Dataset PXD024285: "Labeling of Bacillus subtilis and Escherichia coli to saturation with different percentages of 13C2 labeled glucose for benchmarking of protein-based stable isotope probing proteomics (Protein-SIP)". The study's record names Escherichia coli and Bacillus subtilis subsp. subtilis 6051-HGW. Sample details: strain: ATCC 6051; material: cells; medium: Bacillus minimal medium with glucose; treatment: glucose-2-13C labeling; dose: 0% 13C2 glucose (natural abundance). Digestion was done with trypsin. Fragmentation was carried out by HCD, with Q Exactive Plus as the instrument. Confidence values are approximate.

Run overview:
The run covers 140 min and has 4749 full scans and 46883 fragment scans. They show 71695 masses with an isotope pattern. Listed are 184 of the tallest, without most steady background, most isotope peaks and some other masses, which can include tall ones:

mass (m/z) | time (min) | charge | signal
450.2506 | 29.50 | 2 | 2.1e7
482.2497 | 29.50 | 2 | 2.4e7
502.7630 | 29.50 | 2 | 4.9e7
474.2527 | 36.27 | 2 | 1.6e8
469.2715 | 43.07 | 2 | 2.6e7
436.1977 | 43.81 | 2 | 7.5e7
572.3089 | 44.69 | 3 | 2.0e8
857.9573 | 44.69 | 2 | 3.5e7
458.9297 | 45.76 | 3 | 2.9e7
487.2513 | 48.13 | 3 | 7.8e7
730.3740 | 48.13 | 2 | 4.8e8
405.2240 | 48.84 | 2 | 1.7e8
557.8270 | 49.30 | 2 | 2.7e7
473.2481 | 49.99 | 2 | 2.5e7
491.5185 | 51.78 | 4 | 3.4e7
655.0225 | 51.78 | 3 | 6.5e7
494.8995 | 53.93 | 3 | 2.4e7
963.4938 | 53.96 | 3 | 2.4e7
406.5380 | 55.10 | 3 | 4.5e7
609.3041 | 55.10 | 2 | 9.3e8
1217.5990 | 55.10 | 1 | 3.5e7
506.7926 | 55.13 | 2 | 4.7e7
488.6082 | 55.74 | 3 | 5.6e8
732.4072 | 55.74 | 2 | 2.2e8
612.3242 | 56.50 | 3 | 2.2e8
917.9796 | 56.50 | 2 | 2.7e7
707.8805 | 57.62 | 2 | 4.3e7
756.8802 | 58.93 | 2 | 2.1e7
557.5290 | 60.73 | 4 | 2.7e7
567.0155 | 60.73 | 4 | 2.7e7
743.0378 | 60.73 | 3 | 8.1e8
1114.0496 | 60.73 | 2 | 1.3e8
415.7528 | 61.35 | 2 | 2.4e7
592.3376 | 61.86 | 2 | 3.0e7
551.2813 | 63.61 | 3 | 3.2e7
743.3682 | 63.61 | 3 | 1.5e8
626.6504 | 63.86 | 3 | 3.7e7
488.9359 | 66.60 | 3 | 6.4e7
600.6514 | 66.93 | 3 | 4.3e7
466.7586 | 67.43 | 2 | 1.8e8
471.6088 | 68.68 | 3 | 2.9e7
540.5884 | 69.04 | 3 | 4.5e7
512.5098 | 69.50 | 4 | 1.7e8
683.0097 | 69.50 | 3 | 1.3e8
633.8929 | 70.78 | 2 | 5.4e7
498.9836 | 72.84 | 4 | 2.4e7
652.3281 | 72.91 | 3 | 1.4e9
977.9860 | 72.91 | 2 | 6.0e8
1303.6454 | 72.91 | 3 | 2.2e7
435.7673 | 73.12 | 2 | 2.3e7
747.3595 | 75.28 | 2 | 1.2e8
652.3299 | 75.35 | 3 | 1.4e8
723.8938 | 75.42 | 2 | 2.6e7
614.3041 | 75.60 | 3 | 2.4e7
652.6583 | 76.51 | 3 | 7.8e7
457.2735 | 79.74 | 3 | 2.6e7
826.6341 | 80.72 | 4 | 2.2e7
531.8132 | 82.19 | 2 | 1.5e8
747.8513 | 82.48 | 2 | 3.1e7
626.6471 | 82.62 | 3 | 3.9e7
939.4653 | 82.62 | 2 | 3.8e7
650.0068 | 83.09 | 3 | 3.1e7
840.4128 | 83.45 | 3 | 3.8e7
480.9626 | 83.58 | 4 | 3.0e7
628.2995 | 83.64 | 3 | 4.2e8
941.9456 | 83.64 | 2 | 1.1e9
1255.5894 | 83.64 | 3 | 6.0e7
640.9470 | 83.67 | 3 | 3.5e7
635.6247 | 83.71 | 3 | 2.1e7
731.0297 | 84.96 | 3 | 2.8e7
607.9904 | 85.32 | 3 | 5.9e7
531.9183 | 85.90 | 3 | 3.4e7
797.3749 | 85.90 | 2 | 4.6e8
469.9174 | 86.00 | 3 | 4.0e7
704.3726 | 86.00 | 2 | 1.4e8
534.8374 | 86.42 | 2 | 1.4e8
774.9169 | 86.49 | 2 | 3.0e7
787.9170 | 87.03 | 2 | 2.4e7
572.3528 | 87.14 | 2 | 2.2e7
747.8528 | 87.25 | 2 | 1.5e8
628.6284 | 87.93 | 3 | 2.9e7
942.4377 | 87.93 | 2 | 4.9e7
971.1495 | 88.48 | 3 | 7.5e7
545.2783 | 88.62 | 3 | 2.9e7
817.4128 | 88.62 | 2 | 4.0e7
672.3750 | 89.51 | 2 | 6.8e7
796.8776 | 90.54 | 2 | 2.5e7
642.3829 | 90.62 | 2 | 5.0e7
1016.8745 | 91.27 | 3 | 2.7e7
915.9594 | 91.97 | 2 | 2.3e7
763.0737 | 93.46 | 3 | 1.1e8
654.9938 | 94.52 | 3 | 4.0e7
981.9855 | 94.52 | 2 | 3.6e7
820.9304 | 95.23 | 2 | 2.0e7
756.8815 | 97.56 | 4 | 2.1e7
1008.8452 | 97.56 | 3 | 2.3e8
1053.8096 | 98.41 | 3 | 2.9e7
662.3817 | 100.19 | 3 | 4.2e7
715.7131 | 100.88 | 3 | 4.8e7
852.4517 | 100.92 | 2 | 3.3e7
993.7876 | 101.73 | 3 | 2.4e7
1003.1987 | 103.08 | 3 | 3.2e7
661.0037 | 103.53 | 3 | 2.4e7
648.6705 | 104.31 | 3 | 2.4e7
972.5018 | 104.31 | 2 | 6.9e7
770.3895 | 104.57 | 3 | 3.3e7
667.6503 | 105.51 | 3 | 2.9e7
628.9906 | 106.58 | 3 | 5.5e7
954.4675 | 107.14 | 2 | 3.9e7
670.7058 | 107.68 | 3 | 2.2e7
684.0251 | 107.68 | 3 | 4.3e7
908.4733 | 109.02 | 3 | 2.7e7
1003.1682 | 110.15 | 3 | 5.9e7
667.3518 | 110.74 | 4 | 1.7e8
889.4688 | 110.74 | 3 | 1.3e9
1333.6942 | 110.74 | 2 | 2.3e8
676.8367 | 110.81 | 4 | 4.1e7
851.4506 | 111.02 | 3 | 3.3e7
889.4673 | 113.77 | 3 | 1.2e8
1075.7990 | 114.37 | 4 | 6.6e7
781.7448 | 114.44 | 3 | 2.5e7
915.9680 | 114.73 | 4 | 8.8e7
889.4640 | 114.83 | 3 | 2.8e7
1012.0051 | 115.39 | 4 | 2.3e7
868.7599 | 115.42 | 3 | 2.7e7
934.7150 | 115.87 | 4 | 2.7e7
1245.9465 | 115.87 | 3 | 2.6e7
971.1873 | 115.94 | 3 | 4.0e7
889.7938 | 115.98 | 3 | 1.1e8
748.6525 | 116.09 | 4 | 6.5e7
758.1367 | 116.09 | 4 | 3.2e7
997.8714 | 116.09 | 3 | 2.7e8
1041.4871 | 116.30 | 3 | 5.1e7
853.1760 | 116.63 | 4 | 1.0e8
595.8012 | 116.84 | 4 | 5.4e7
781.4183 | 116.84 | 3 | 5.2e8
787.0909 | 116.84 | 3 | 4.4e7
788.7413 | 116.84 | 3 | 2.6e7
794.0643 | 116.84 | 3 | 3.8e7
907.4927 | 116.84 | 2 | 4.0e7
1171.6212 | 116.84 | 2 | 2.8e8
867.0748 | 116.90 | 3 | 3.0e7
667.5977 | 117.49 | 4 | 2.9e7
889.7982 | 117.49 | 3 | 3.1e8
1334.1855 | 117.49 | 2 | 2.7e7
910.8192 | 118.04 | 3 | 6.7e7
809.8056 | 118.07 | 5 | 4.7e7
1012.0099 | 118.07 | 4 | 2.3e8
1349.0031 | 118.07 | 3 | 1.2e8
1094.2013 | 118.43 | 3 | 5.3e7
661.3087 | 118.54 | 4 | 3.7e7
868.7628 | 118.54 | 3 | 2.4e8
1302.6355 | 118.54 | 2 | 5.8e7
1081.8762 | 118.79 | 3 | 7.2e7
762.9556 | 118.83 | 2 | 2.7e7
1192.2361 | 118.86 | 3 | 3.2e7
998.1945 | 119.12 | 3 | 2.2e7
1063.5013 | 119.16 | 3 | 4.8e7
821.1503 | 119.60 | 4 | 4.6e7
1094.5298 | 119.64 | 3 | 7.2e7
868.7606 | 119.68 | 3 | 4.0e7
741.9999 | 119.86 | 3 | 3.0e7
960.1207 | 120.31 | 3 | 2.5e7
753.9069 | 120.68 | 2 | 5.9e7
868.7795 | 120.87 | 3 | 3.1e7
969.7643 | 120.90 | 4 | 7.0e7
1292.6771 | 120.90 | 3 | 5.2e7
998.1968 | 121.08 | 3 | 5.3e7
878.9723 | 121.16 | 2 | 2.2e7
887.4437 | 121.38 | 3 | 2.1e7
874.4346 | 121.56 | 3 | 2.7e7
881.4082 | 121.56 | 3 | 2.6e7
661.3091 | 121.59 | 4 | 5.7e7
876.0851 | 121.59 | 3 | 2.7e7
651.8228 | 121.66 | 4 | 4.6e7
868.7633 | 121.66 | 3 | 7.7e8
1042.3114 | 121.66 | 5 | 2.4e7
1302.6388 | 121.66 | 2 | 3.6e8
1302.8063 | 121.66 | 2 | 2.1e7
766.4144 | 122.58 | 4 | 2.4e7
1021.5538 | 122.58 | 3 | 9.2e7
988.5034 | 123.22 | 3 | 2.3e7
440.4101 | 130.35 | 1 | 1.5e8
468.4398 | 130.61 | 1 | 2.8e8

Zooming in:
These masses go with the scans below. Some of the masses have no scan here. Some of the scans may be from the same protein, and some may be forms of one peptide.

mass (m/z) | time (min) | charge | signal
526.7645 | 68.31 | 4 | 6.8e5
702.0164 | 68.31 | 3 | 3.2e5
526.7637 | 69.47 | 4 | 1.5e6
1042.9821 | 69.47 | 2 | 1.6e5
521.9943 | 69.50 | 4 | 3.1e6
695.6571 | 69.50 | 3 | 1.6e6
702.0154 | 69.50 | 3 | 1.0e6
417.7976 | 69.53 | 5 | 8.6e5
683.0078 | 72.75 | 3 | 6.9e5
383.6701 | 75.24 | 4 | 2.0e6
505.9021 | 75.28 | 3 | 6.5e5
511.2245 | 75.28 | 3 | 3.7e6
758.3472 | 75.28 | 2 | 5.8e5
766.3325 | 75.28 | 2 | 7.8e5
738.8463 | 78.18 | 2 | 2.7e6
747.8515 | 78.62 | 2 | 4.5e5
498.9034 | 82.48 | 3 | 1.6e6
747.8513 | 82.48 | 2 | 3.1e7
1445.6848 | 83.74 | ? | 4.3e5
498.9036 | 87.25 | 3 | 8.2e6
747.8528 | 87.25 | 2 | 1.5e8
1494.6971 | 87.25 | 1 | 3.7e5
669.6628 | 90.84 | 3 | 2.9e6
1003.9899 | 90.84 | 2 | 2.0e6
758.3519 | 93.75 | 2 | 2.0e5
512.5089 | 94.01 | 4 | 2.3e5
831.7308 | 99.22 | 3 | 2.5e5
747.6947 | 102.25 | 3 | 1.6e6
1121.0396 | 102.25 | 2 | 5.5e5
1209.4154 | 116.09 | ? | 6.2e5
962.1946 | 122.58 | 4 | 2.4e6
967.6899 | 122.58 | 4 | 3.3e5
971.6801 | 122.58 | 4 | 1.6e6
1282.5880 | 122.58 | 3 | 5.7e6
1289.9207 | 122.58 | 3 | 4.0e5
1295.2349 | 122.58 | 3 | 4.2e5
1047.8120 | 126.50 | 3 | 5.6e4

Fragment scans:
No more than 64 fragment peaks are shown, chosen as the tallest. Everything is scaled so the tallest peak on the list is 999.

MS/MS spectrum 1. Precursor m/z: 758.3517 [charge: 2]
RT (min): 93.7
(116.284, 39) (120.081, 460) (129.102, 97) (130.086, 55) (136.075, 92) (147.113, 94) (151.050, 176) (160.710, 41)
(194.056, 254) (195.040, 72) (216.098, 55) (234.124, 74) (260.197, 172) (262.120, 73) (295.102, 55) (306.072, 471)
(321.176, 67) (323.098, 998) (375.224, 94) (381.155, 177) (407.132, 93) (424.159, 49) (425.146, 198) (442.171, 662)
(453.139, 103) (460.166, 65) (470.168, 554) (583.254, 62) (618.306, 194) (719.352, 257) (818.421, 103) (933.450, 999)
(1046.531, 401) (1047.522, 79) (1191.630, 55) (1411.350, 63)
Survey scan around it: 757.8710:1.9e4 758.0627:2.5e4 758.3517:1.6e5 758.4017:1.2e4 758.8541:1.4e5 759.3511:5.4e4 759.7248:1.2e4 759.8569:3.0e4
Top candidate: NGEFIDVTNEDLK, carrying a sodium ion in place of a proton (+21.982 Da) at an undetermined site
Certainty: 0.90
Labelled peaks: 147.113 y1, 260.197 y2, 375.224 y3, 618.306 y5, 719.352 y6, 818.421 y7, 933.450 y8, 1046.531 y9, 323.098 b3, 470.168 b4, 583.254 b5, 129.102 y1-H2O, 130.086 y1-NH3, 306.072 b3-NH3, 453.139 b4-NH3, 295.102 a3, 442.171 a4, 216.098 int. TN, 460.166 int. TNED, 120.081 imm F

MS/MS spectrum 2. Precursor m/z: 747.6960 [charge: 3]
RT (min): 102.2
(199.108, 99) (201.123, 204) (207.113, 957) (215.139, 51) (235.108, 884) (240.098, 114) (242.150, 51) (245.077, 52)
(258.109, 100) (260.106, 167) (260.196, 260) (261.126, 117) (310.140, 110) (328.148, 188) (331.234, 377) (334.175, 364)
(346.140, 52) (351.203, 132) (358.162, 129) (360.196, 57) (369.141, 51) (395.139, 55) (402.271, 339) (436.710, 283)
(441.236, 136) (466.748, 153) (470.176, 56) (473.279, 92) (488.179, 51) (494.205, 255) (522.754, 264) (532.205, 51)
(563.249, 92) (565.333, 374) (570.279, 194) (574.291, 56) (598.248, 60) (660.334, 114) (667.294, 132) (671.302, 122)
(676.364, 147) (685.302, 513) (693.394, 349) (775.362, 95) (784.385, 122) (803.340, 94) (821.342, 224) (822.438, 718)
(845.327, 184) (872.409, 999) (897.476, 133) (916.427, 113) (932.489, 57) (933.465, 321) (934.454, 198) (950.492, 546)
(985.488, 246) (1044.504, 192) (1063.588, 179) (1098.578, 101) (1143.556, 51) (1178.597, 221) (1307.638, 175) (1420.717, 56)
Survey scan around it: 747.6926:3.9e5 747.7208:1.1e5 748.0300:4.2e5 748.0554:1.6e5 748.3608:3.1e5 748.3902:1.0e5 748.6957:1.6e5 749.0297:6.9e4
Top candidate: SFVC(+57.02)PTELEDLQEQYAALK
Certainty: 0.99
Labelled peaks: 260.196 y2, 331.234 y3, 402.271 y4, 565.333 y5, 693.394 y6, 822.438 y7, 950.492 y8, 1063.588 y9, 1178.597 y10, 1307.638 y11, 1420.717 y12, 235.108 b2, 334.175 b3, 494.205 b4, 821.342 b7, 676.364 y6-NH3, 932.489 y8-H2O, 933.465 y8-NH3, 466.748 y8-H2O^2+, 803.340 b7-H2O, 916.427 b8-H2O, 207.113 a2, 199.108 int. PT, 240.098 int. QE-H2O, 242.150 int. LQ, 245.077 int. ED, 258.109 int. QE, 260.106 int. VC(+57.02), 310.140 int. PTE-H2O, 328.148 int. PTE, 358.162 int. LED, 441.236 int. PTEL, 488.179 int. C(+57.02)PTE, 570.279 int. PTELE, 685.302 int. PTELED

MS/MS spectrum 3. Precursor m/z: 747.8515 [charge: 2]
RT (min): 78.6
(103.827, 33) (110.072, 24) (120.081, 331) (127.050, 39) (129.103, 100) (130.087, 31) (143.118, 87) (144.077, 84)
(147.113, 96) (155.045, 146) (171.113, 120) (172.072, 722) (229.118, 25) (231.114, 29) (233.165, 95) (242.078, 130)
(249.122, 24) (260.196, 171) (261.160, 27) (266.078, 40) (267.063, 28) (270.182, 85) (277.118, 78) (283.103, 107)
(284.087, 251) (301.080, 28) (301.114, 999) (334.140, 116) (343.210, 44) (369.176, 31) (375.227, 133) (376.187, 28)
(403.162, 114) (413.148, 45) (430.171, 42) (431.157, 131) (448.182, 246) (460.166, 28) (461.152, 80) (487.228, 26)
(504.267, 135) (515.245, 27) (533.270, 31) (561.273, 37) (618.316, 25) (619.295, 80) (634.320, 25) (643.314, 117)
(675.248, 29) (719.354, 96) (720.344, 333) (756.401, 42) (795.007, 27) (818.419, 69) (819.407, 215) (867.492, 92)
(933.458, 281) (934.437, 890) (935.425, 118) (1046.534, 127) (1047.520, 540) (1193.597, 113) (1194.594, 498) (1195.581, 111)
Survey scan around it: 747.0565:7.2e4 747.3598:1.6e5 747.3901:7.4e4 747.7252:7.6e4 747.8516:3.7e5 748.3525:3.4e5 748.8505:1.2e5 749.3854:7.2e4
Compared with scan 1, the neutral mass is about 21.00 Da lighter. Shared peaks include that scan's y1, y2 and y3.
Top candidate: NGEFIDVTN(+0.98)EDLK
Certainty: 0.99
Labelled peaks: 147.113 y1, 260.196 y2, 375.227 y3, 504.267 y4, 619.295 y5, 720.344 y6, 819.407 y7, 934.437 y8, 1047.520 y9, 1194.594 y10, 172.072 b2, 301.114 b3, 448.182 b4, 561.273 b5, 129.103 y1-H2O, 130.087 y1-NH3, 155.045 b2-NH3, 283.103 b3-H2O, 284.087 b3-NH3, 430.171 b4-H2O, 431.157 b4-NH3, 144.077 a2, 533.270 a5, 229.118 int. ID, 233.165 int. FI-CO, 249.122 int. EF-CO, 261.160 int. FI, 277.118 int. EF, 334.140 int. GEF, 376.187 int. FID, 461.152 int. TN(+0.98)ED, 120.081 imm F

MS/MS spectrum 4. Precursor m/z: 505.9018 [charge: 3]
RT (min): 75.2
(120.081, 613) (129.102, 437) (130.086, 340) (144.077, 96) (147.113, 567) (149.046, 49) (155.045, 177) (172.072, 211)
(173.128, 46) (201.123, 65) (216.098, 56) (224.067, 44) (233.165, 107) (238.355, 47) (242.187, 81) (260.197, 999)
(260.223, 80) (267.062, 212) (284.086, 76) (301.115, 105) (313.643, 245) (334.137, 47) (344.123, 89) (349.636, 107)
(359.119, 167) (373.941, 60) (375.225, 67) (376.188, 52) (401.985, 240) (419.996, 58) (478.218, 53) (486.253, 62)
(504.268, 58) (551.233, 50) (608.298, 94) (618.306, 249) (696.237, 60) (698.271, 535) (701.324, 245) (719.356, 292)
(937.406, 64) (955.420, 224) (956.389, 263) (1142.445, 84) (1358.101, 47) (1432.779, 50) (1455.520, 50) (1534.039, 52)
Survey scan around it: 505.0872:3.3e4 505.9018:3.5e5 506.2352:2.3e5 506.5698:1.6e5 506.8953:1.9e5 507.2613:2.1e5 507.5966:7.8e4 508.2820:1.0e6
The same neutral mass as scan 1, in a different charge state, but 19 min earlier. A modification may sit on another residue here, which would move the fragments between the two sites. Shared peaks include scan 1's y1, y2, y3, y5 and y6.
Top candidate: NGEFIDVTNEDLK with a sodium ion in place of a proton (+21.982 Da); the site is not settled
Certainty: 0.90
Labelled peaks: 147.113 y1, 260.197 y2, 375.225 y3, 504.268 y4, 618.306 y5, 719.356 y6, 955.420 y8, 478.218 y8^2+, 608.298 y10^2+, 701.324 y12^2+, 172.072 b2, 301.115 b3, 698.271 b6, 129.102 y1-H2O, 130.086 y1-NH3, 242.187 y2-H2O, 486.253 y4-H2O, 937.406 y8-H2O, 155.045 b2-NH3, 284.086 b3-NH3, 144.077 a2, 173.128 int. VT-CO, 201.123 int. VT, 216.098 int. TN, 334.137 int. GEF, 359.119 int. NED, 120.081 imm F

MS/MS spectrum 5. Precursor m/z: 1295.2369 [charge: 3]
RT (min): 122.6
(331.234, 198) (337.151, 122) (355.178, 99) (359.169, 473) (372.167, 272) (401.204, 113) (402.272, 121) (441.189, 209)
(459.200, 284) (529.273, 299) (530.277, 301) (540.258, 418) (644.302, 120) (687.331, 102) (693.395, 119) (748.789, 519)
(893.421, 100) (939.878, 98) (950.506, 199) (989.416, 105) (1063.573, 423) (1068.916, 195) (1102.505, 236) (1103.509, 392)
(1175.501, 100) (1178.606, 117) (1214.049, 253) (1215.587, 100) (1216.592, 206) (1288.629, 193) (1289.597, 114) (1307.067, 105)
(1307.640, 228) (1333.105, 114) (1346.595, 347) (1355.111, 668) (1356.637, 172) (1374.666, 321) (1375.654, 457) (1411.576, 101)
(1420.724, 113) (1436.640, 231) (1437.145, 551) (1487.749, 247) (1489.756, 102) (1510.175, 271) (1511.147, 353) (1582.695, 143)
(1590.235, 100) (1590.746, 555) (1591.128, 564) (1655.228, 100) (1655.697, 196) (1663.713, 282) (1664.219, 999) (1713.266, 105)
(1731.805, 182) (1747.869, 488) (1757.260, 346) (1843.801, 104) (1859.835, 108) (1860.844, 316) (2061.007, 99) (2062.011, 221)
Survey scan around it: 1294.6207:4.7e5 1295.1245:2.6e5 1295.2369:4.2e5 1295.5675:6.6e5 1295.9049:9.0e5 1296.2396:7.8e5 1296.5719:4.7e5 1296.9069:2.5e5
Top candidate: GQWSVFC(+57.02)FYPADFSFVC(+57.02)PTELEDLQEQYAALK and a calcium ion in place of two protons (+37.947 Da), position not fixed by the fragments
Certainty: 0.40
Labelled peaks: 331.234 y3, 402.272 y4, 693.395 y6, 950.506 y8, 1063.573 y9, 1178.606 y10, 1307.640 y11, 1420.724 y12, 1747.869 y15, 1355.111 y23^2+, 1436.640 y24^2+, 1510.175 y25^2+, 1663.713 y27^2+, 1713.266 y28^2+, 372.167 b3, 459.200 b4, 1175.501 b9, 1346.595 y23-NH3^2+, 1655.228 y27-NH3^2+, 441.189 b4-H2O, 540.258 b5-H2O, 687.331 b6-H2O, 1437.145 y24^2+ M+1, 1664.219 y27^2+ M+1

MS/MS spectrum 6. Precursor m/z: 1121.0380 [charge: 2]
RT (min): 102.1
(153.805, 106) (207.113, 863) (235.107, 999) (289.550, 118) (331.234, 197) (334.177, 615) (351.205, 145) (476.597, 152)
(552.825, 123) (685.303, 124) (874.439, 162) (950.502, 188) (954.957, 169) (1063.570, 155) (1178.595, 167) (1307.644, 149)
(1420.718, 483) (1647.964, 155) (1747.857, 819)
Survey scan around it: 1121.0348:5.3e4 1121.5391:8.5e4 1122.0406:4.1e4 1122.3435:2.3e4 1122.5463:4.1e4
The same neutral mass as scan 2, at another charge and at about the same time. The peaks in common include scan 2's b2, b3, y3, y8, y9, y10, y11 and y12.
Top candidate: SFVC(+57.02)PTELEDLQEQYAALK
Certainty: 0.99
Labelled peaks: 331.234 y3, 950.502 y8, 1063.570 y9, 1178.595 y10, 1307.644 y11, 1420.718 y12, 1747.857 y15, 874.439 y15^2+, 235.107 b2, 334.177 b3, 207.113 a2, 685.303 int. PTELED

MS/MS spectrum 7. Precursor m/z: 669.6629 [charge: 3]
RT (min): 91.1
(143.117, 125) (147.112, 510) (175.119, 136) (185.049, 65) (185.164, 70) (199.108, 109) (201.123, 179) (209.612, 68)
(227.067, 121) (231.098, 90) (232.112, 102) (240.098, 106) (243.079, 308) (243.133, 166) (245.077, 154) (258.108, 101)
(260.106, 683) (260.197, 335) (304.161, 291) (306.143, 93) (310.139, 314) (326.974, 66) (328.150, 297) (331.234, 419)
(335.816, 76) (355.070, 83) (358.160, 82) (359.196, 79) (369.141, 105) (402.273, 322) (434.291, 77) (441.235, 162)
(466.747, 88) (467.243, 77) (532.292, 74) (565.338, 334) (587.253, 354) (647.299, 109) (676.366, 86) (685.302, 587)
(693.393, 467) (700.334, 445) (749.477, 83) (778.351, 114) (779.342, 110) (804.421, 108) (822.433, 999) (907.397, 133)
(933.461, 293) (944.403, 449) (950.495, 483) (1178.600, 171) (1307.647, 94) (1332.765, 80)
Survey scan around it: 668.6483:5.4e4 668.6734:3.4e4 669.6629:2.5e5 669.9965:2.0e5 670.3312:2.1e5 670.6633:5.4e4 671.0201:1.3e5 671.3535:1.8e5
Compared with scan 6, the neutral mass is about 234.09 Da lighter. Recurring here: that scan's y3, y8, y10 and y11.
Top candidate: VC(+57.02)PTELEDLQEQYAALK
Certainty: 0.99
Labelled peaks: 147.112 y1, 260.197 y2, 331.234 y3, 402.273 y4, 565.338 y5, 693.393 y6, 822.433 y7, 950.495 y8, 532.292 y9^2+, 1178.600 y10, 1307.647 y11, 260.106 b2, 587.253 b5, 700.334 b6, 944.403 b8, 676.366 y6-NH3, 804.421 y7-H2O, 933.461 y8-NH3, 466.747 y8-H2O^2+, 467.243 y8-NH3^2+, 232.112 a2, 199.108 int. PT, 227.067 int. ED-H2O, 231.098 int. TE, 240.098 int. QE-H2O, 243.133 int. EL, 245.077 int. ED, 258.108 int. QE, 306.143 int. YAA, 310.139 int. PTE-H2O, 328.150 int. PTE, 358.160 int. LED, 441.235 int. PTEL, 685.302 int. PTELED

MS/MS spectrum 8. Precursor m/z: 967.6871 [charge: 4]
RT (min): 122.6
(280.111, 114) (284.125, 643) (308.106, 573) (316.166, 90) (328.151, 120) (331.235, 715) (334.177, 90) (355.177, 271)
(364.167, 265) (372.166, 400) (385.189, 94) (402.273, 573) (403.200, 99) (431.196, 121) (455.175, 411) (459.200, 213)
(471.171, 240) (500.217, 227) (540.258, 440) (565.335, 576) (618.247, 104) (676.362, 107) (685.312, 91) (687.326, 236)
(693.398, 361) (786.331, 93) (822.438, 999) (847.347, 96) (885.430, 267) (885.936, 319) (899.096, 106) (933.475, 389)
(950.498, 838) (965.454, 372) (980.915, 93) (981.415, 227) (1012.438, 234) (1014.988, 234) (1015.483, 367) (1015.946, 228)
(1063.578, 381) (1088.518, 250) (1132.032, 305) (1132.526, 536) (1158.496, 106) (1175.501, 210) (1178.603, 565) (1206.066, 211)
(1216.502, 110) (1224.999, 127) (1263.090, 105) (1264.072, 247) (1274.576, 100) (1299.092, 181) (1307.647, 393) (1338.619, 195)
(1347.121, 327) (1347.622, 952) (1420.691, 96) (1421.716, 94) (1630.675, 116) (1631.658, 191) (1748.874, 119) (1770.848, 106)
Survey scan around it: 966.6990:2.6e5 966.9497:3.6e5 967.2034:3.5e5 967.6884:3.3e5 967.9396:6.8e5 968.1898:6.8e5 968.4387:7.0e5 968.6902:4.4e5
Relative to scan 2, this peptide measures about 1626.65 Da heavier. Recurring here: that scan's y4, y5, y6, y7, y8, y9, y10 and y11.
Top candidate: GQWSVFC(+57.02)FYPADFSFVC(+57.02)PTELEDLQEQYAALK with a sodium ion in place of a proton (+21.982 Da); the site is not settled
Certainty: 0.90
Labelled peaks: 331.235 y3, 402.273 y4, 565.335 y5, 693.398 y6, 822.438 y7, 950.498 y8, 1063.578 y9, 1178.603 y10, 1307.647 y11, 885.430 y15^2+, 965.454 y16^2+, 1014.988 y17^2+, 1088.518 y18^2+, 1132.032 y19^2+, 1263.090 y21^2+, 1347.121 y23^2+, 372.166 b3, 459.200 b4, 1012.438 b8, 1175.501 b9, 676.362 y6-NH3, 933.475 y8-NH3, 1338.619 y23-NH3^2+, 540.258 b5-H2O, 687.326 b6-H2O, 847.347 b7-H2O, 280.111 int. FC(+57.02)-CO, 284.125 int. PAD, 308.106 int. FC(+57.02), 316.166 int. SVF-H2O, 334.177 int. SVF, 431.196 int. PADF, 455.175 int. FC(+57.02)F, 471.171 int. C(+57.02)FY, 885.936 y15^2+ M+1, 1015.483 y17^2+ M+1, 1132.526 y19^2+ M+1, 1347.622 y23^2+ M+1

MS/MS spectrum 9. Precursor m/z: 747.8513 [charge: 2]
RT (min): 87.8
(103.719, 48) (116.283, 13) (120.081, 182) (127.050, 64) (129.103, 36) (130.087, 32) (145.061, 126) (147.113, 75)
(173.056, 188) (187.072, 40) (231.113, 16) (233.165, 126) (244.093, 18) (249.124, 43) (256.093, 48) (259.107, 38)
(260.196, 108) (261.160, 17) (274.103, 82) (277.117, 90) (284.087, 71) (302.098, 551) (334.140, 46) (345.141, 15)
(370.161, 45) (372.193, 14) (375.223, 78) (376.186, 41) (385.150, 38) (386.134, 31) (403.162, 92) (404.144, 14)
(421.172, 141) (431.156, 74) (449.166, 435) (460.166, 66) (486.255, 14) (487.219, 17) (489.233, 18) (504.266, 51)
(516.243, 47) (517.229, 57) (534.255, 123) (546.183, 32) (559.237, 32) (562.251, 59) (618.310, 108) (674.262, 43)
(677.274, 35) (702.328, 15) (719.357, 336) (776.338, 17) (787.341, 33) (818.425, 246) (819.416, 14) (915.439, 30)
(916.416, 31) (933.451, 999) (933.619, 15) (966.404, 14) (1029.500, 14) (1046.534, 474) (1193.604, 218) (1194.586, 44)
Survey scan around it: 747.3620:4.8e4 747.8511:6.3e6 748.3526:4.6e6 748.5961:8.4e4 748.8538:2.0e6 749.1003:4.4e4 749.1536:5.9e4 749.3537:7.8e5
Same precursor as scan 3, but 9 min later. A modification may sit on another residue here, which would move the fragments between the two sites. The peaks in common include that scan's y1, y2, y3 and y4.
Top candidate: N(+0.98)GEFIDVTNEDLK
Certainty: 0.99
Labelled peaks: 147.113 y1, 260.196 y2, 375.223 y3, 504.266 y4, 618.310 y5, 719.357 y6, 818.425 y7, 933.451 y8, 1046.534 y9, 1193.604 y10, 173.056 b2, 302.098 b3, 449.166 b4, 562.251 b5, 677.274 b6, 776.338 b7, 129.103 y1-H2O, 130.087 y1-NH3, 486.255 y4-H2O, 702.328 y6-NH3, 915.439 y8-H2O, 916.416 y8-NH3, 1029.500 y9-NH3, 284.087 b3-H2O, 431.156 b4-H2O, 145.061 a2, 274.103 a3, 421.172 a4, 534.255 a5, 187.072 int. GE, 233.165 int. FI-CO, 244.093 int. NE, 249.124 int. EF-CO, 259.107 int. EF-H2O, 261.160 int. FI, 277.117 int. EF, 334.140 int. GEF, 345.141 int. TNE, 376.186 int. FID, 460.166 int. TNED, 120.081 imm F

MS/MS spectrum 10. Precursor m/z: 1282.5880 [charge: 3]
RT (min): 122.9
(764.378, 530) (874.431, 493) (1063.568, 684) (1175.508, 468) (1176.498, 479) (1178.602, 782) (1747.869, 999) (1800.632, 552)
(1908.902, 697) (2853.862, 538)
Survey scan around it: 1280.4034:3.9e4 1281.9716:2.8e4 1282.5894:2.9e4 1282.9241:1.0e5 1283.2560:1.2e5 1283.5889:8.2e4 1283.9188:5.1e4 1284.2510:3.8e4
Compared with scan 8, this peptide measures about 21.98 Da lighter. Shared peaks include that scan's b9, y9 and y10. Shifted by that mass, divided by the ion's charge: scan 8's y15^2+ to 874.431.
Top candidate: GQWSVFC(+57.02)FYPADFSFVC(+57.02)PTELEDLQEQYAALK
Certainty: 0.60
Labelled peaks: 1063.568 y9, 1178.602 y10, 1747.869 y15, 874.431 y15^2+, 1175.508 b9

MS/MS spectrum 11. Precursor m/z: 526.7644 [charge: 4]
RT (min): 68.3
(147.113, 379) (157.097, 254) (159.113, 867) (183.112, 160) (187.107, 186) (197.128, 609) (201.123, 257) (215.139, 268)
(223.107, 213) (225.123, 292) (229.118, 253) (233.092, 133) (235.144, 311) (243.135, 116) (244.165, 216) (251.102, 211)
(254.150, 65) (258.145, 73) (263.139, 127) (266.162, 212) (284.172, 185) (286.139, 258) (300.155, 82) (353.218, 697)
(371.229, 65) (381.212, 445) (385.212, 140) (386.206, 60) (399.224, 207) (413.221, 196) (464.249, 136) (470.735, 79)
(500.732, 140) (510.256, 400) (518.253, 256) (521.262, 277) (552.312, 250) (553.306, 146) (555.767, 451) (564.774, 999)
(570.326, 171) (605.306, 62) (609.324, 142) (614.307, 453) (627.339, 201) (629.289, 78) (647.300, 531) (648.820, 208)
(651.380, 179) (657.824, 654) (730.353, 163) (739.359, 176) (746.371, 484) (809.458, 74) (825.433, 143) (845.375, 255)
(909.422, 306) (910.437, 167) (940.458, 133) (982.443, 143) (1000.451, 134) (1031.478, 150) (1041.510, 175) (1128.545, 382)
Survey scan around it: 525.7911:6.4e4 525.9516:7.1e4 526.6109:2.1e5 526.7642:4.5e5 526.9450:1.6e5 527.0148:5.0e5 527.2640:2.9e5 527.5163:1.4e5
Top candidate: ELGVEVYSVSTDTH(+57.02)FVHK
Certainty: 0.70
Labelled peaks: 147.113 y1, 284.172 y2, 825.433 y6, 413.221 y6^2+, 940.458 y7, 470.735 y7^2+, 1041.510 y8, 521.262 y8^2+, 1128.545 y9, 564.774 y9^2+, 614.307 y10^2+, 657.824 y11^2+, 739.359 y12^2+, 243.135 b2, 300.155 b3, 399.224 b4, 627.339 b6, 266.162 y2-H2O, 555.767 y9-H2O^2+, 605.306 y10-H2O^2+, 648.820 y11-H2O^2+, 730.353 y12-H2O^2+, 225.123 b2-H2O, 381.212 b4-H2O, 510.256 b5-H2O, 609.324 b6-H2O, 215.139 a2, 371.229 a4, 157.097 int. GV, 159.113 int. SV-CO, 187.107 int. SV, 201.123 int. VE-CO, 223.107 int. YS-CO, 229.118 int. VE, 233.092 int. YS-H2O, 235.144 int. VY-CO, 251.102 int. YS, 263.139 int. VY, 286.139 int. GVE

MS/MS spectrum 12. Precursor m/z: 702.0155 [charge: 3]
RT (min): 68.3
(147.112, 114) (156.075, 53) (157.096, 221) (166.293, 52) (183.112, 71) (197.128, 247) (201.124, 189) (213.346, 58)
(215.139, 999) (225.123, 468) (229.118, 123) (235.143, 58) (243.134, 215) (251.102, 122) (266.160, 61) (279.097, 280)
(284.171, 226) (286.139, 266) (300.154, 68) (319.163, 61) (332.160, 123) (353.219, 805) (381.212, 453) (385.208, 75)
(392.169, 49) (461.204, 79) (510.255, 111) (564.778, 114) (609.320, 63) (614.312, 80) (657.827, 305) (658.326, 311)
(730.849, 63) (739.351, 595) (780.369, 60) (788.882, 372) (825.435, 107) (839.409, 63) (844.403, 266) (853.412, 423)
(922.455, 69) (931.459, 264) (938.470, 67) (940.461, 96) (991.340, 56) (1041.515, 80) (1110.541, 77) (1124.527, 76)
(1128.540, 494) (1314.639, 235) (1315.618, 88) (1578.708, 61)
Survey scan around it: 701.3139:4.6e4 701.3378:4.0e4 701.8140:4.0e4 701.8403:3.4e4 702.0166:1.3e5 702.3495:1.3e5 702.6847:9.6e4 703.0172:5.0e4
Top candidate: ELGVEVYSVSTDTH(+57.02)FVHK
Certainty: 0.70
Labelled peaks: 147.112 y1, 284.171 y2, 825.435 y6, 940.461 y7, 1041.515 y8, 1128.540 y9, 564.778 y9^2+, 614.312 y10^2+, 1314.639 y11, 657.827 y11^2+, 739.351 y12^2+, 788.882 y13^2+, 853.412 y14^2+, 931.459 y16^2+, 243.134 b2, 300.154 b3, 266.160 y2-H2O, 922.455 y7-H2O, 1110.541 y9-H2O, 730.849 y12-NH3^2+, 780.369 y13-NH3^2+, 844.403 y14-H2O^2+, 225.123 b2-H2O, 381.212 b4-H2O, 510.255 b5-H2O, 609.320 b6-H2O, 215.139 a2, 157.096 int. GV, 201.124 int. VE-CO, 229.118 int. VE, 251.102 int. YS, 286.139 int. GVE, 385.208 int. GVEV, 658.326 y11^2+ M+1

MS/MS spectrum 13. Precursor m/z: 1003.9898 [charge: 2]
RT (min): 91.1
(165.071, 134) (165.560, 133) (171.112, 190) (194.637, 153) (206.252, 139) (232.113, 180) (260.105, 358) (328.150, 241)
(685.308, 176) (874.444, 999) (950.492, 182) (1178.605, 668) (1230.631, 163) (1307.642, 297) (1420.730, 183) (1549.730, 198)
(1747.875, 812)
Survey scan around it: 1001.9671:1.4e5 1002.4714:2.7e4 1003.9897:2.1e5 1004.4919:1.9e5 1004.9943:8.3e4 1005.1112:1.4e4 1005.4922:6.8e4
The same neutral mass as scan 7, in a different charge state and at about the same time. The peaks in common include scan 7's b2, y8, y10 and y11.
Top candidate: VC(+57.02)PTELEDLQEQYAALK
Certainty: 0.90
Labelled peaks: 950.492 y8, 1178.605 y10, 1307.642 y11, 1420.730 y12, 1747.875 y15, 874.444 y15^2+, 260.105 b2, 232.113 a2, 328.150 int. PTE

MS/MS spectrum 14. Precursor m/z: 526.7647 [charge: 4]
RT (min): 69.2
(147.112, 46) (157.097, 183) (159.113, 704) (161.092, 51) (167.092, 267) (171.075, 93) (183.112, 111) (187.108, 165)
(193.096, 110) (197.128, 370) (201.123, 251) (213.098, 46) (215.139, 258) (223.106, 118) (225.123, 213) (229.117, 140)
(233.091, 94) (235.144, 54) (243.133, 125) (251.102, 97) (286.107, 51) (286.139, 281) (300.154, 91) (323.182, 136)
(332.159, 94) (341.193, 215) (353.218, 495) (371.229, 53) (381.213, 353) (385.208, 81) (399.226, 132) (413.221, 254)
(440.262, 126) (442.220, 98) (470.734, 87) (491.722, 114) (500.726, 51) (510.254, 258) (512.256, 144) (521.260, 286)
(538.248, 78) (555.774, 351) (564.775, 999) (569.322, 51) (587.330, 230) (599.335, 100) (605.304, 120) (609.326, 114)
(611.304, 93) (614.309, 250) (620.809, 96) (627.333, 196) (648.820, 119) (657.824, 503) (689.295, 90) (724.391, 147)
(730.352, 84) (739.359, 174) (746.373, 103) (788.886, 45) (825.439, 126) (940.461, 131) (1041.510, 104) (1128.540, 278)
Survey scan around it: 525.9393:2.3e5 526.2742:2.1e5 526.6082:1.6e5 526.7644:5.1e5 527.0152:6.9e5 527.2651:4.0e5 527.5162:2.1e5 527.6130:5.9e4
Top candidate: ELGVEVYSVSTDTHFVH(+57.02)K
Certainty: 0.85
Other contenders: ELGVEVYSVSTDTHFVHK(+57.02), 0.05
Labelled peaks, taking the likeliest candidate: 147.112 y1, 341.193 y2, 440.262 y3, 587.330 y4, 724.391 y5, 825.439 y6, 413.221 y6^2+, 940.461 y7, 470.734 y7^2+, 1041.510 y8, 521.260 y8^2+, 1128.540 y9, 564.775 y9^2+, 614.309 y10^2+, 657.824 y11^2+, 739.359 y12^2+, 788.886 y13^2+, 243.133 b2, 300.154 b3, 399.226 b4, 627.333 b6, 323.182 y2-H2O, 569.322 y4-H2O, 512.256 y8-H2O^2+, 555.774 y9-H2O^2+, 605.304 y10-H2O^2+, 648.820 y11-H2O^2+, 730.352 y12-H2O^2+, 225.123 b2-H2O, 381.213 b4-H2O, 510.254 b5-H2O, 609.326 b6-H2O, 215.139 a2, 371.229 a4, 599.335 a6, 157.097 int. GV, 159.113 int. SV-CO, 187.108 int. SV, 201.123 int. VE-CO, 223.106 int. YS-CO, 229.117 int. VE, 233.091 int. YS-H2O, 251.102 int. YS, 286.139 int. GVE, 385.208 int. GVEV

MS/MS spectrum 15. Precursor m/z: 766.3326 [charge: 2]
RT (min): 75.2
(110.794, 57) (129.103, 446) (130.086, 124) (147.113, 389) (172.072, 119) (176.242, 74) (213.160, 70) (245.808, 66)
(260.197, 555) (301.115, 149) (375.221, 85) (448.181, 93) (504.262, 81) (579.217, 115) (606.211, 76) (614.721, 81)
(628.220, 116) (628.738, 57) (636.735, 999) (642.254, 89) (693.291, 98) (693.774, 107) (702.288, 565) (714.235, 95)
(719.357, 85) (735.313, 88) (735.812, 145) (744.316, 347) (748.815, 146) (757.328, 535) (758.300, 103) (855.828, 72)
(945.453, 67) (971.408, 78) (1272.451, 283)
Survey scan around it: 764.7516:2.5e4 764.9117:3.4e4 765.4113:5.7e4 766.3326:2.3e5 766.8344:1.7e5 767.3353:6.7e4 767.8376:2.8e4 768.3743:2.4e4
Relative to scan 1, this peptide measures about 15.96 Da heavier. Recurring here: scan 1's y1, y2, y3 and y6.
Top candidate: NGEFIDVTNEDLK, carrying a calcium ion in place of two protons (+37.947 Da) at an undetermined site
Certainty: 0.90
Labelled peaks: 147.113 y1, 260.197 y2, 375.221 y3, 504.262 y4, 719.357 y6, 971.408 y8, 172.072 b2, 301.115 b3, 448.181 b4, 714.235 b6, 1272.451 b11, 129.103 y1-H2O, 130.086 y1-NH3, 757.328 parent-H2O^2+

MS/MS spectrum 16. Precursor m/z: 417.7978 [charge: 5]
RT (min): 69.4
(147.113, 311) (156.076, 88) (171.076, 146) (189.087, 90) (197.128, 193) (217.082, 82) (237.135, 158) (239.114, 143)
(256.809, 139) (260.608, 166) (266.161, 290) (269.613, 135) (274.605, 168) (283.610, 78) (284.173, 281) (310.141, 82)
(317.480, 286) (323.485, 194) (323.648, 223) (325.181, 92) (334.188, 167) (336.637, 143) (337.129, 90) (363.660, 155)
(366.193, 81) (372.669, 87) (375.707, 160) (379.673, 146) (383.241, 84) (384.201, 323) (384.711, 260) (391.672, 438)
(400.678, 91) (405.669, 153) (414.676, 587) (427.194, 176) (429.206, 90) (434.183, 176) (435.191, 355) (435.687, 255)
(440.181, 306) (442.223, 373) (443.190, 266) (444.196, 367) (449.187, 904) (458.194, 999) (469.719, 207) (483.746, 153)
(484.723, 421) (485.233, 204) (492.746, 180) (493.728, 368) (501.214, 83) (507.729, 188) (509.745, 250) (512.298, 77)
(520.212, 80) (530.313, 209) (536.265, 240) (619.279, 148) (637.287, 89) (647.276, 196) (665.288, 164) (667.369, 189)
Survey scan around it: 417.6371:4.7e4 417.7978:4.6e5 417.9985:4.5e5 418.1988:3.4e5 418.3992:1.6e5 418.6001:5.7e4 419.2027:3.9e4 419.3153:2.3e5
Top candidate: ELGVEVYSVSTDTHFVHK with a calcium ion in place of two protons (+37.947 Da); the site is not settled
Certainty: 0.90
Labelled peaks: 147.113 y1, 284.173 y2, 383.241 y3, 530.313 y4, 667.369 y5, 334.188 y5^2+, 384.711 y6^2+, 256.809 y6^3+, 442.223 y7^2+, 492.746 y8^2+, 536.265 y9^2+, 665.288 b6, 266.161 y2-H2O, 512.298 y4-H2O, 375.707 y6-H2O^2+, 483.746 y8-H2O^2+, 647.276 b6-H2O, 637.287 a6, 384.201 int. HFV

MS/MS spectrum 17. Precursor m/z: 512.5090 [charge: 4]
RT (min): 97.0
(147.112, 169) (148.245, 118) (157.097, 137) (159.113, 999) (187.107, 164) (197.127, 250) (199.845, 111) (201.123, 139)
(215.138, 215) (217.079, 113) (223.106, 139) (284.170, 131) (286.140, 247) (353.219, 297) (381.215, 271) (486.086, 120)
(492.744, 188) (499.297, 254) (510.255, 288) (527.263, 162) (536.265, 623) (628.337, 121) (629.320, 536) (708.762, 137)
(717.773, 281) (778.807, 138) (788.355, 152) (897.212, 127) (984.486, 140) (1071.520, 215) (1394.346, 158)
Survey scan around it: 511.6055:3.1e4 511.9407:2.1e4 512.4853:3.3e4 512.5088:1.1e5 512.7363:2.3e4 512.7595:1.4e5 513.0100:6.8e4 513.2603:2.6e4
Against scan 14, this peptide measures about 57.02 Da lighter. The peaks in common include scan 14's y1. Shifted by that mass, divided by the ion's charge: scan 14's y2 to 284.170, y8 to 984.486, y8^2+ to 492.744, y9 to 1071.520, y9^2+ to 536.265.
Top candidate: ELGVEVYSVSTDTHFVHK
Certainty: 0.90
Labelled peaks: 147.112 y1, 284.170 y2, 984.486 y8, 492.744 y8^2+, 1071.520 y9, 536.265 y9^2+, 629.320 y11^2+, 527.263 y9-H2O^2+, 381.215 b4-H2O, 510.255 b5-H2O, 215.138 a2, 157.097 int. GV, 159.113 int. SV-CO, 187.107 int. SV, 217.079 int. TD, 286.140 int. GVE

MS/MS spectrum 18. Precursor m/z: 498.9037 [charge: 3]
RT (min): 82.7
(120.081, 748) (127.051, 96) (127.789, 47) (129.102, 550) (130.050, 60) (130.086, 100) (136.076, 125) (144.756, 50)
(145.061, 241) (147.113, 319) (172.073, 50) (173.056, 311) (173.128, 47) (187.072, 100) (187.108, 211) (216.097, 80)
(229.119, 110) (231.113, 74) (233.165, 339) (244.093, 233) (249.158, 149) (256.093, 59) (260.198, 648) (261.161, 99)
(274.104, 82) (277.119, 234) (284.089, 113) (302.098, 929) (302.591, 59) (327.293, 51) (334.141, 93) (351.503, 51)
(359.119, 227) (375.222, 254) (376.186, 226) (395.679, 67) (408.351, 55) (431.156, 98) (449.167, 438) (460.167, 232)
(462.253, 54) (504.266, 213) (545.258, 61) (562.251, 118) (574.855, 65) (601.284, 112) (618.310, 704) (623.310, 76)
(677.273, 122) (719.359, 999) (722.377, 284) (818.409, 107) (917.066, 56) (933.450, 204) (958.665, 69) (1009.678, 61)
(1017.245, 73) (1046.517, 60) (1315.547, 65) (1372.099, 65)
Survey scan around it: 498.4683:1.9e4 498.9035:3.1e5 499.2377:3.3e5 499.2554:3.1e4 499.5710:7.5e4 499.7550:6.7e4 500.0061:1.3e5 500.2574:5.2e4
The same neutral mass as scan 3, at another charge, but 4 min later. A modification may sit on another residue here, which would move the fragments between the two sites. The peaks in common include scan 3's y1, y2, y3 and y4.
Top candidate: N(+0.98)GEFIDVTNEDLK
Certainty: 0.98
Labelled peaks: 147.113 y1, 260.198 y2, 375.222 y3, 504.266 y4, 618.310 y5, 719.359 y6, 933.450 y8, 173.056 b2, 302.098 b3, 449.167 b4, 562.251 b5, 677.273 b6, 129.102 y1-H2O, 130.086 y1-NH3, 601.284 y5-NH3, 284.089 b3-H2O, 431.156 b4-H2O, 145.061 a2, 274.104 a3, 187.072 int. GE, 216.097 int. TN, 229.119 int. ID, 233.165 int. FI-CO, 244.093 int. NE, 261.161 int. FI, 277.119 int. EF, 334.141 int. GEF, 359.119 int. NED, 376.186 int. FID, 460.167 int. TNED, 120.081 imm F

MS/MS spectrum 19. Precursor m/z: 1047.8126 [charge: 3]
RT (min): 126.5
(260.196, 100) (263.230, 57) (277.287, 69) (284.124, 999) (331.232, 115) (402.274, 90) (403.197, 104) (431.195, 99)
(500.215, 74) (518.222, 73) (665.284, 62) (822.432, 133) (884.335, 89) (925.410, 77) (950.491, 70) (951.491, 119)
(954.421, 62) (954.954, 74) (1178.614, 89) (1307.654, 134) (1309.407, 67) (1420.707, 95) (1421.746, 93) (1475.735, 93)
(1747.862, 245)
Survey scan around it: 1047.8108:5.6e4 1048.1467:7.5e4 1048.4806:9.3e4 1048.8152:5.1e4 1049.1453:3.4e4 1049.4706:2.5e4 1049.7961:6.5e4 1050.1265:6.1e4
Compared with scan 2, the neutral mass is about 900.35 Da heavier. The peaks in common include scan 2's y2, y3, y4, y7, y8, y10, y11 and y12.
Top candidate: C(+57.02)FYPADFSFVC(+57.02)PTELEDLQEQYAALK
Certainty: 0.90
Labelled peaks: 260.196 y2, 331.232 y3, 402.274 y4, 822.432 y7, 950.491 y8, 1178.614 y10, 1307.654 y11, 1420.707 y12, 1747.862 y15, 284.124 int. PAD, 518.222 int. PADFS

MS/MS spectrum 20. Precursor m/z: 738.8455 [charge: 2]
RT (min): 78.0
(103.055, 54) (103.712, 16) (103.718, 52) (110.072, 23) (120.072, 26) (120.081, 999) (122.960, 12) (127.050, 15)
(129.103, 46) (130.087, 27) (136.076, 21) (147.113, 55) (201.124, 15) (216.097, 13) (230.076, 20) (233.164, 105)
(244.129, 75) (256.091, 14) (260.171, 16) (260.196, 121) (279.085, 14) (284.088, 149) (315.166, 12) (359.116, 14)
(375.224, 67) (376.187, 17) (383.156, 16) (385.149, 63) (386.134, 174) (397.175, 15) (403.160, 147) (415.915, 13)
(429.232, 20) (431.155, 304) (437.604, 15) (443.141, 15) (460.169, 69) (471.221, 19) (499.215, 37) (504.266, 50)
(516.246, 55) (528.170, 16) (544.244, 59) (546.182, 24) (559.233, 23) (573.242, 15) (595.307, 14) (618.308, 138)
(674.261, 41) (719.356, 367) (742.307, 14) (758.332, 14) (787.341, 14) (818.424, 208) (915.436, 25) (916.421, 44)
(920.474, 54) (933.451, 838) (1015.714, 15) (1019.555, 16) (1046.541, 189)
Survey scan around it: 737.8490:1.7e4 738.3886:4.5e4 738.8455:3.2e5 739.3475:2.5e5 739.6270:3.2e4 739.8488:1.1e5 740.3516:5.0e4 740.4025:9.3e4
Relative to scan 9, the neutral mass is about 18.01 Da lighter. Shared peaks include scan 9's y2, y3, y4, y5, y6, y7, y8 and y9. Shifted by that mass: that scan's b3 to 284.088, b4 to 431.155, b5 to 544.244, b7 to 758.332.
Top candidate: N(-17.03)GEFIDVTNEDLK
Certainty: 0.70
Labelled peaks: 147.113 y1, 260.196 y2, 375.224 y3, 504.266 y4, 618.308 y5, 719.356 y6, 818.424 y7, 933.451 y8, 1046.541 y9, 284.088 b3, 431.155 b4, 544.244 b5, 758.332 b7, 129.103 y1-H2O, 130.087 y1-NH3, 915.436 y8-H2O, 916.421 y8-NH3, 127.050 a2, 256.091 a3, 403.160 a4, 516.246 a5, 201.124 int. VT, 216.097 int. TN, 315.166 int. VTN, 376.187 int. FID, 429.232 int. IDVT, 460.169 int. TNED, 120.081 imm F

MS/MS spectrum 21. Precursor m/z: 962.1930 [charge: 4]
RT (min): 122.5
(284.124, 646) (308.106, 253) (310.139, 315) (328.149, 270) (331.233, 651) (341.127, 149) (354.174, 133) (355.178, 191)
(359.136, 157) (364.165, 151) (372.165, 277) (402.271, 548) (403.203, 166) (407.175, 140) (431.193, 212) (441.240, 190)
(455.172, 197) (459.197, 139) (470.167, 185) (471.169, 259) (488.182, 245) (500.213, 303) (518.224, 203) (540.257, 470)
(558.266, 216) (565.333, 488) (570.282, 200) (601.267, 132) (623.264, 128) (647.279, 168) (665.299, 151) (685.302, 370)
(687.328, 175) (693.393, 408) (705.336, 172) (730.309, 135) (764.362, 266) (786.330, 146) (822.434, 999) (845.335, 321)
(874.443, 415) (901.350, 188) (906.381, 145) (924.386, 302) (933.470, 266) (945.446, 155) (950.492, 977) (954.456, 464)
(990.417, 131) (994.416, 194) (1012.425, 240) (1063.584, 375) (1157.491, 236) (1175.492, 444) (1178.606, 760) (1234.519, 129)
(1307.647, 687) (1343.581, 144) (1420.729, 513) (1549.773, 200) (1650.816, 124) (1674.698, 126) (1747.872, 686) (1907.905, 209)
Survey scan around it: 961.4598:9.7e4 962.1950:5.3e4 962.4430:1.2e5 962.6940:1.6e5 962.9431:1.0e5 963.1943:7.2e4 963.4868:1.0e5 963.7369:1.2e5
Compared with scan 8, the neutral mass is about 21.98 Da lighter. Recurring here: that scan's y4, y5, y6, y7, y8, y9, y10 and y11. Shifted by that mass, divided by the ion's charge: that scan's y15^2+ to 874.443, y16^2+ to 954.456.
Top candidate: GQWSVFC(+57.02)FYPADFSFVC(+57.02)PTELEDLQEQYAALK
Certainty: 0.99
Labelled peaks: 331.233 y3, 402.271 y4, 565.333 y5, 693.393 y6, 822.434 y7, 950.492 y8, 1063.584 y9, 1178.606 y10, 1307.647 y11, 1420.729 y12, 1549.773 y13, 1650.816 y14, 1747.872 y15, 874.443 y15^2+, 1907.905 y16, 954.456 y16^2+, 372.165 b3, 459.197 b4, 558.266 b5, 705.336 b6, 1012.425 b8, 1175.492 b9, 1343.581 b11, 933.470 y8-NH3, 945.446 y16-H2O^2+, 540.257 b5-H2O, 687.328 b6-H2O, 994.416 b8-H2O, 1157.491 b9-H2O, 1674.698 b14-H2O, 284.124 int. PAD, 308.106 int. FC(+57.02), 310.139 int. PTE-H2O, 328.149 int. PTE, 341.127 int. C(+57.02)PT-H2O, 359.136 int. C(+57.02)PT, 407.175 int. VFC(+57.02), 431.193 int. PADF, 455.172 int. FC(+57.02)F, 471.169 int. C(+57.02)FY, 488.182 int. C(+57.02)PTE, 518.224 int. PADFS, 685.302 int. PTELED

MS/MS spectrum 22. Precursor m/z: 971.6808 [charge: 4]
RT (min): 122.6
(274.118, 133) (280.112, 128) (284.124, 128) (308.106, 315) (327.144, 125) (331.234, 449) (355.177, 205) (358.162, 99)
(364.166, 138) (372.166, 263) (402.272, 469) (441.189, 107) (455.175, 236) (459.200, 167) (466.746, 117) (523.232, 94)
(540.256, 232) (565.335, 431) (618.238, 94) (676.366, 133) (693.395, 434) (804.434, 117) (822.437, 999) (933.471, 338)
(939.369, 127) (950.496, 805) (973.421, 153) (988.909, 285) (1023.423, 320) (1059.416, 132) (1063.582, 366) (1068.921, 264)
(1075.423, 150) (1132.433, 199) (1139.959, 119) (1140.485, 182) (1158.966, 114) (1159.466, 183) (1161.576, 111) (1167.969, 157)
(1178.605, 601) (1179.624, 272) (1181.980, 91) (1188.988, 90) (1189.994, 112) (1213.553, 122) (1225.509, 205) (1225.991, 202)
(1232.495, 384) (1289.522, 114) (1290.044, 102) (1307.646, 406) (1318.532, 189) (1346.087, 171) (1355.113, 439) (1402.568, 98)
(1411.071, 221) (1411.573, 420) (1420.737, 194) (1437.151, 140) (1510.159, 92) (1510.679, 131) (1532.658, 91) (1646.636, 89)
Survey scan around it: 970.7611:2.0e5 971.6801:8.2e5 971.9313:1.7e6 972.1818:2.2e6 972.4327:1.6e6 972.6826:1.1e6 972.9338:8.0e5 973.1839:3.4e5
Top candidate: no peptide assigned

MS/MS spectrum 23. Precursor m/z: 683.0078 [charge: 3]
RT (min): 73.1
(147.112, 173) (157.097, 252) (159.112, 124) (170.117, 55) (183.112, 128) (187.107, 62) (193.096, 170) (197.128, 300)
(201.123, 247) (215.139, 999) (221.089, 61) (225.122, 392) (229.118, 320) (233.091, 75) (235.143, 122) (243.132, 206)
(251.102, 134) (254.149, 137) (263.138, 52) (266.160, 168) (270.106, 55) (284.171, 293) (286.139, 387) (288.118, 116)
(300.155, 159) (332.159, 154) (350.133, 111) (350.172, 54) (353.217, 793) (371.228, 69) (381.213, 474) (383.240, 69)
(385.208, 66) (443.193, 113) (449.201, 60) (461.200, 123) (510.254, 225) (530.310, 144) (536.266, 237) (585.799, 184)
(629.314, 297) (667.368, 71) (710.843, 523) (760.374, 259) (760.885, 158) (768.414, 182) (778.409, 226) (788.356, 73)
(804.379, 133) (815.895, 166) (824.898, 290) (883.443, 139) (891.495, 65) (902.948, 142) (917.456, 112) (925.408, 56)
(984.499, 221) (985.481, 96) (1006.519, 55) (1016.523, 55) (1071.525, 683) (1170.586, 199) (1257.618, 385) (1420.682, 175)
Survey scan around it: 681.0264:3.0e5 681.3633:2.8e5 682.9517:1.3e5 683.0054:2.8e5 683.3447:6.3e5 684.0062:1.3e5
The same neutral mass as scan 17, in a different charge state, but 24 min earlier. Shared peaks include scan 17's y1, y2, y8, y9, y9^2+ and y11^2+.
Top candidate: ELGVEVYSVSTDTHFVHK
Certainty: 0.99
Labelled peaks: 147.112 y1, 284.171 y2, 383.240 y3, 530.310 y4, 667.368 y5, 768.414 y6, 883.443 y7, 984.499 y8, 1071.525 y9, 536.266 y9^2+, 1170.586 y10, 585.799 y10^2+, 1257.618 y11, 629.314 y11^2+, 1420.682 y12, 710.843 y12^2+, 760.374 y13^2+, 824.898 y14^2+, 902.948 y16^2+, 243.132 b2, 300.155 b3, 266.160 y2-H2O, 815.895 y14-H2O^2+, 225.122 b2-H2O, 381.213 b4-H2O, 510.254 b5-H2O, 215.139 a2, 157.097 int. GV, 159.112 int. SV-CO, 187.107 int. SV, 201.123 int. VE-CO, 229.118 int. VE, 233.091 int. YS-H2O, 235.143 int. VY-CO, 251.102 int. YS, 263.138 int. VY, 286.139 int. GVE, 332.159 int. VYS-H2O, 350.172 int. VYS, 385.208 int. GVEV

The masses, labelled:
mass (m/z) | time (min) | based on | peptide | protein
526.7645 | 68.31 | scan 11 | ELGVEVYSVSTDTH(+57.02)FVHK (uncertain) | ahpC, if the peptide is right
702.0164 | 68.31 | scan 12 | ELGVEVYSVSTDTH(+57.02)FVHK (uncertain) | ahpC, if the peptide is right
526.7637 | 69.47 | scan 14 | ELGVEVYSVSTDTHFVH(+57.02)K (site uncertain) | ahpC
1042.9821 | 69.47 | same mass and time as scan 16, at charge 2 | ELGVEVYSVSTDTHFVHK, carrying a calcium ion in place of two protons (+37.947 Da) at an undetermined site | ahpC
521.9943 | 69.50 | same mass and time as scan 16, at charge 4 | ELGVEVYSVSTDTHFVHK + a calcium ion in place of two protons (+37.947 Da) (site open) | ahpC
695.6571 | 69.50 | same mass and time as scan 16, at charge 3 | ELGVEVYSVSTDTHFVHK plus a calcium ion in place of two protons (+37.947 Da), site not determined | ahpC
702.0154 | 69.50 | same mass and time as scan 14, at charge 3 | ELGVEVYSVSTDTHFVH(+57.02)K (site uncertain) | ahpC
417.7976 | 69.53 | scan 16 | ELGVEVYSVSTDTHFVHK, carrying a calcium ion in place of two protons (+37.947 Da) at an undetermined site | ahpC
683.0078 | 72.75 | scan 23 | ELGVEVYSVSTDTHFVHK | ahpC
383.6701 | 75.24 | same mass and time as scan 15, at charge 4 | NGEFIDVTNEDLK, carrying a calcium ion in place of two protons (+37.947 Da) at an undetermined site | ahpC
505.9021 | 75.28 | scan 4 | NGEFIDVTNEDLK, carrying a sodium ion in place of a proton (+21.982 Da) at an undetermined site | ahpC
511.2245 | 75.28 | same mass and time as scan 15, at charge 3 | NGEFIDVTNEDLK and a calcium ion in place of two protons (+37.947 Da), position not fixed by the fragments | ahpC
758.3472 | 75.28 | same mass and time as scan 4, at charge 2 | NGEFIDVTNEDLK with a sodium ion in place of a proton (+21.982 Da); the site is not settled | ahpC
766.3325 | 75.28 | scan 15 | NGEFIDVTNEDLK + a calcium ion in place of two protons (+37.947 Da) (site open) | ahpC
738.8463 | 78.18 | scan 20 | N(-17.03)GEFIDVTNEDLK (uncertain) | ahpC, if the peptide is right
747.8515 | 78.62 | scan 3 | NGEFIDVTN(+0.98)EDLK | ahpC
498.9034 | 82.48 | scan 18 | N(+0.98)GEFIDVTNEDLK | ahpC
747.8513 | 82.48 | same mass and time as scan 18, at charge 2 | N(+0.98)GEFIDVTNEDLK | ahpC
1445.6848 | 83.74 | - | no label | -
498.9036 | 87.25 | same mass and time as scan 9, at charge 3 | N(+0.98)GEFIDVTNEDLK | ahpC
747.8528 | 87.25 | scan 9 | N(+0.98)GEFIDVTNEDLK | ahpC
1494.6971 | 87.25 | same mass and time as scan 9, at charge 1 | N(+0.98)GEFIDVTNEDLK | ahpC
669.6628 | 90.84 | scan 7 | VC(+57.02)PTELEDLQEQYAALK | ahpC
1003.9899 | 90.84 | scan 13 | VC(+57.02)PTELEDLQEQYAALK | ahpC
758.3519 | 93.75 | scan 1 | NGEFIDVTNEDLK with a sodium ion in place of a proton (+21.982 Da); the site is not settled | ahpC
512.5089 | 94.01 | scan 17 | ELGVEVYSVSTDTHFVHK | ahpC
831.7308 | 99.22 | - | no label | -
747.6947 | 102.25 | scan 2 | SFVC(+57.02)PTELEDLQEQYAALK | ahpC
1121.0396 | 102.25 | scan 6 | SFVC(+57.02)PTELEDLQEQYAALK | ahpC
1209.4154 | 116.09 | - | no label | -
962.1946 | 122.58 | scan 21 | GQWSVFC(+57.02)FYPADFSFVC(+57.02)PTELEDLQEQYAALK | ahpC
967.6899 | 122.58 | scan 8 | GQWSVFC(+57.02)FYPADFSFVC(+57.02)PTELEDLQEQYAALK plus a sodium ion in place of a proton (+21.982 Da), site not determined | ahpC
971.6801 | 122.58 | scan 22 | no label | -
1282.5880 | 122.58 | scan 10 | GQWSVFC(+57.02)FYPADFSFVC(+57.02)PTELEDLQEQYAALK (uncertain) | ahpC, if the peptide is right
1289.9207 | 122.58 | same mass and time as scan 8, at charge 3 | GQWSVFC(+57.02)FYPADFSFVC(+57.02)PTELEDLQEQYAALK + a sodium ion in place of a proton (+21.982 Da) (site open) | ahpC
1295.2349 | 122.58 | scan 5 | GQWSVFC(+57.02)FYPADFSFVC(+57.02)PTELEDLQEQYAALK with a calcium ion in place of two protons (+37.947 Da); the site is not settled (only a guess) | ahpC, if the peptide is right
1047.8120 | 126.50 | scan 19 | C(+57.02)FYPADFSFVC(+57.02)PTELEDLQEQYAALK | ahpC

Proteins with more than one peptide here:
- Scans 1, 2, 3, 4, 6, 7, 8, 9, 13, 14, 15, 16, 17, 18, 19, 21 and 23: 6 peptides of Alkyl hydroperoxide reductase C (ahpC, P80239). These scans cover residues 18-80 of its 187 residues. Scans 5, 10, 11, 12 and 20 may belong here too.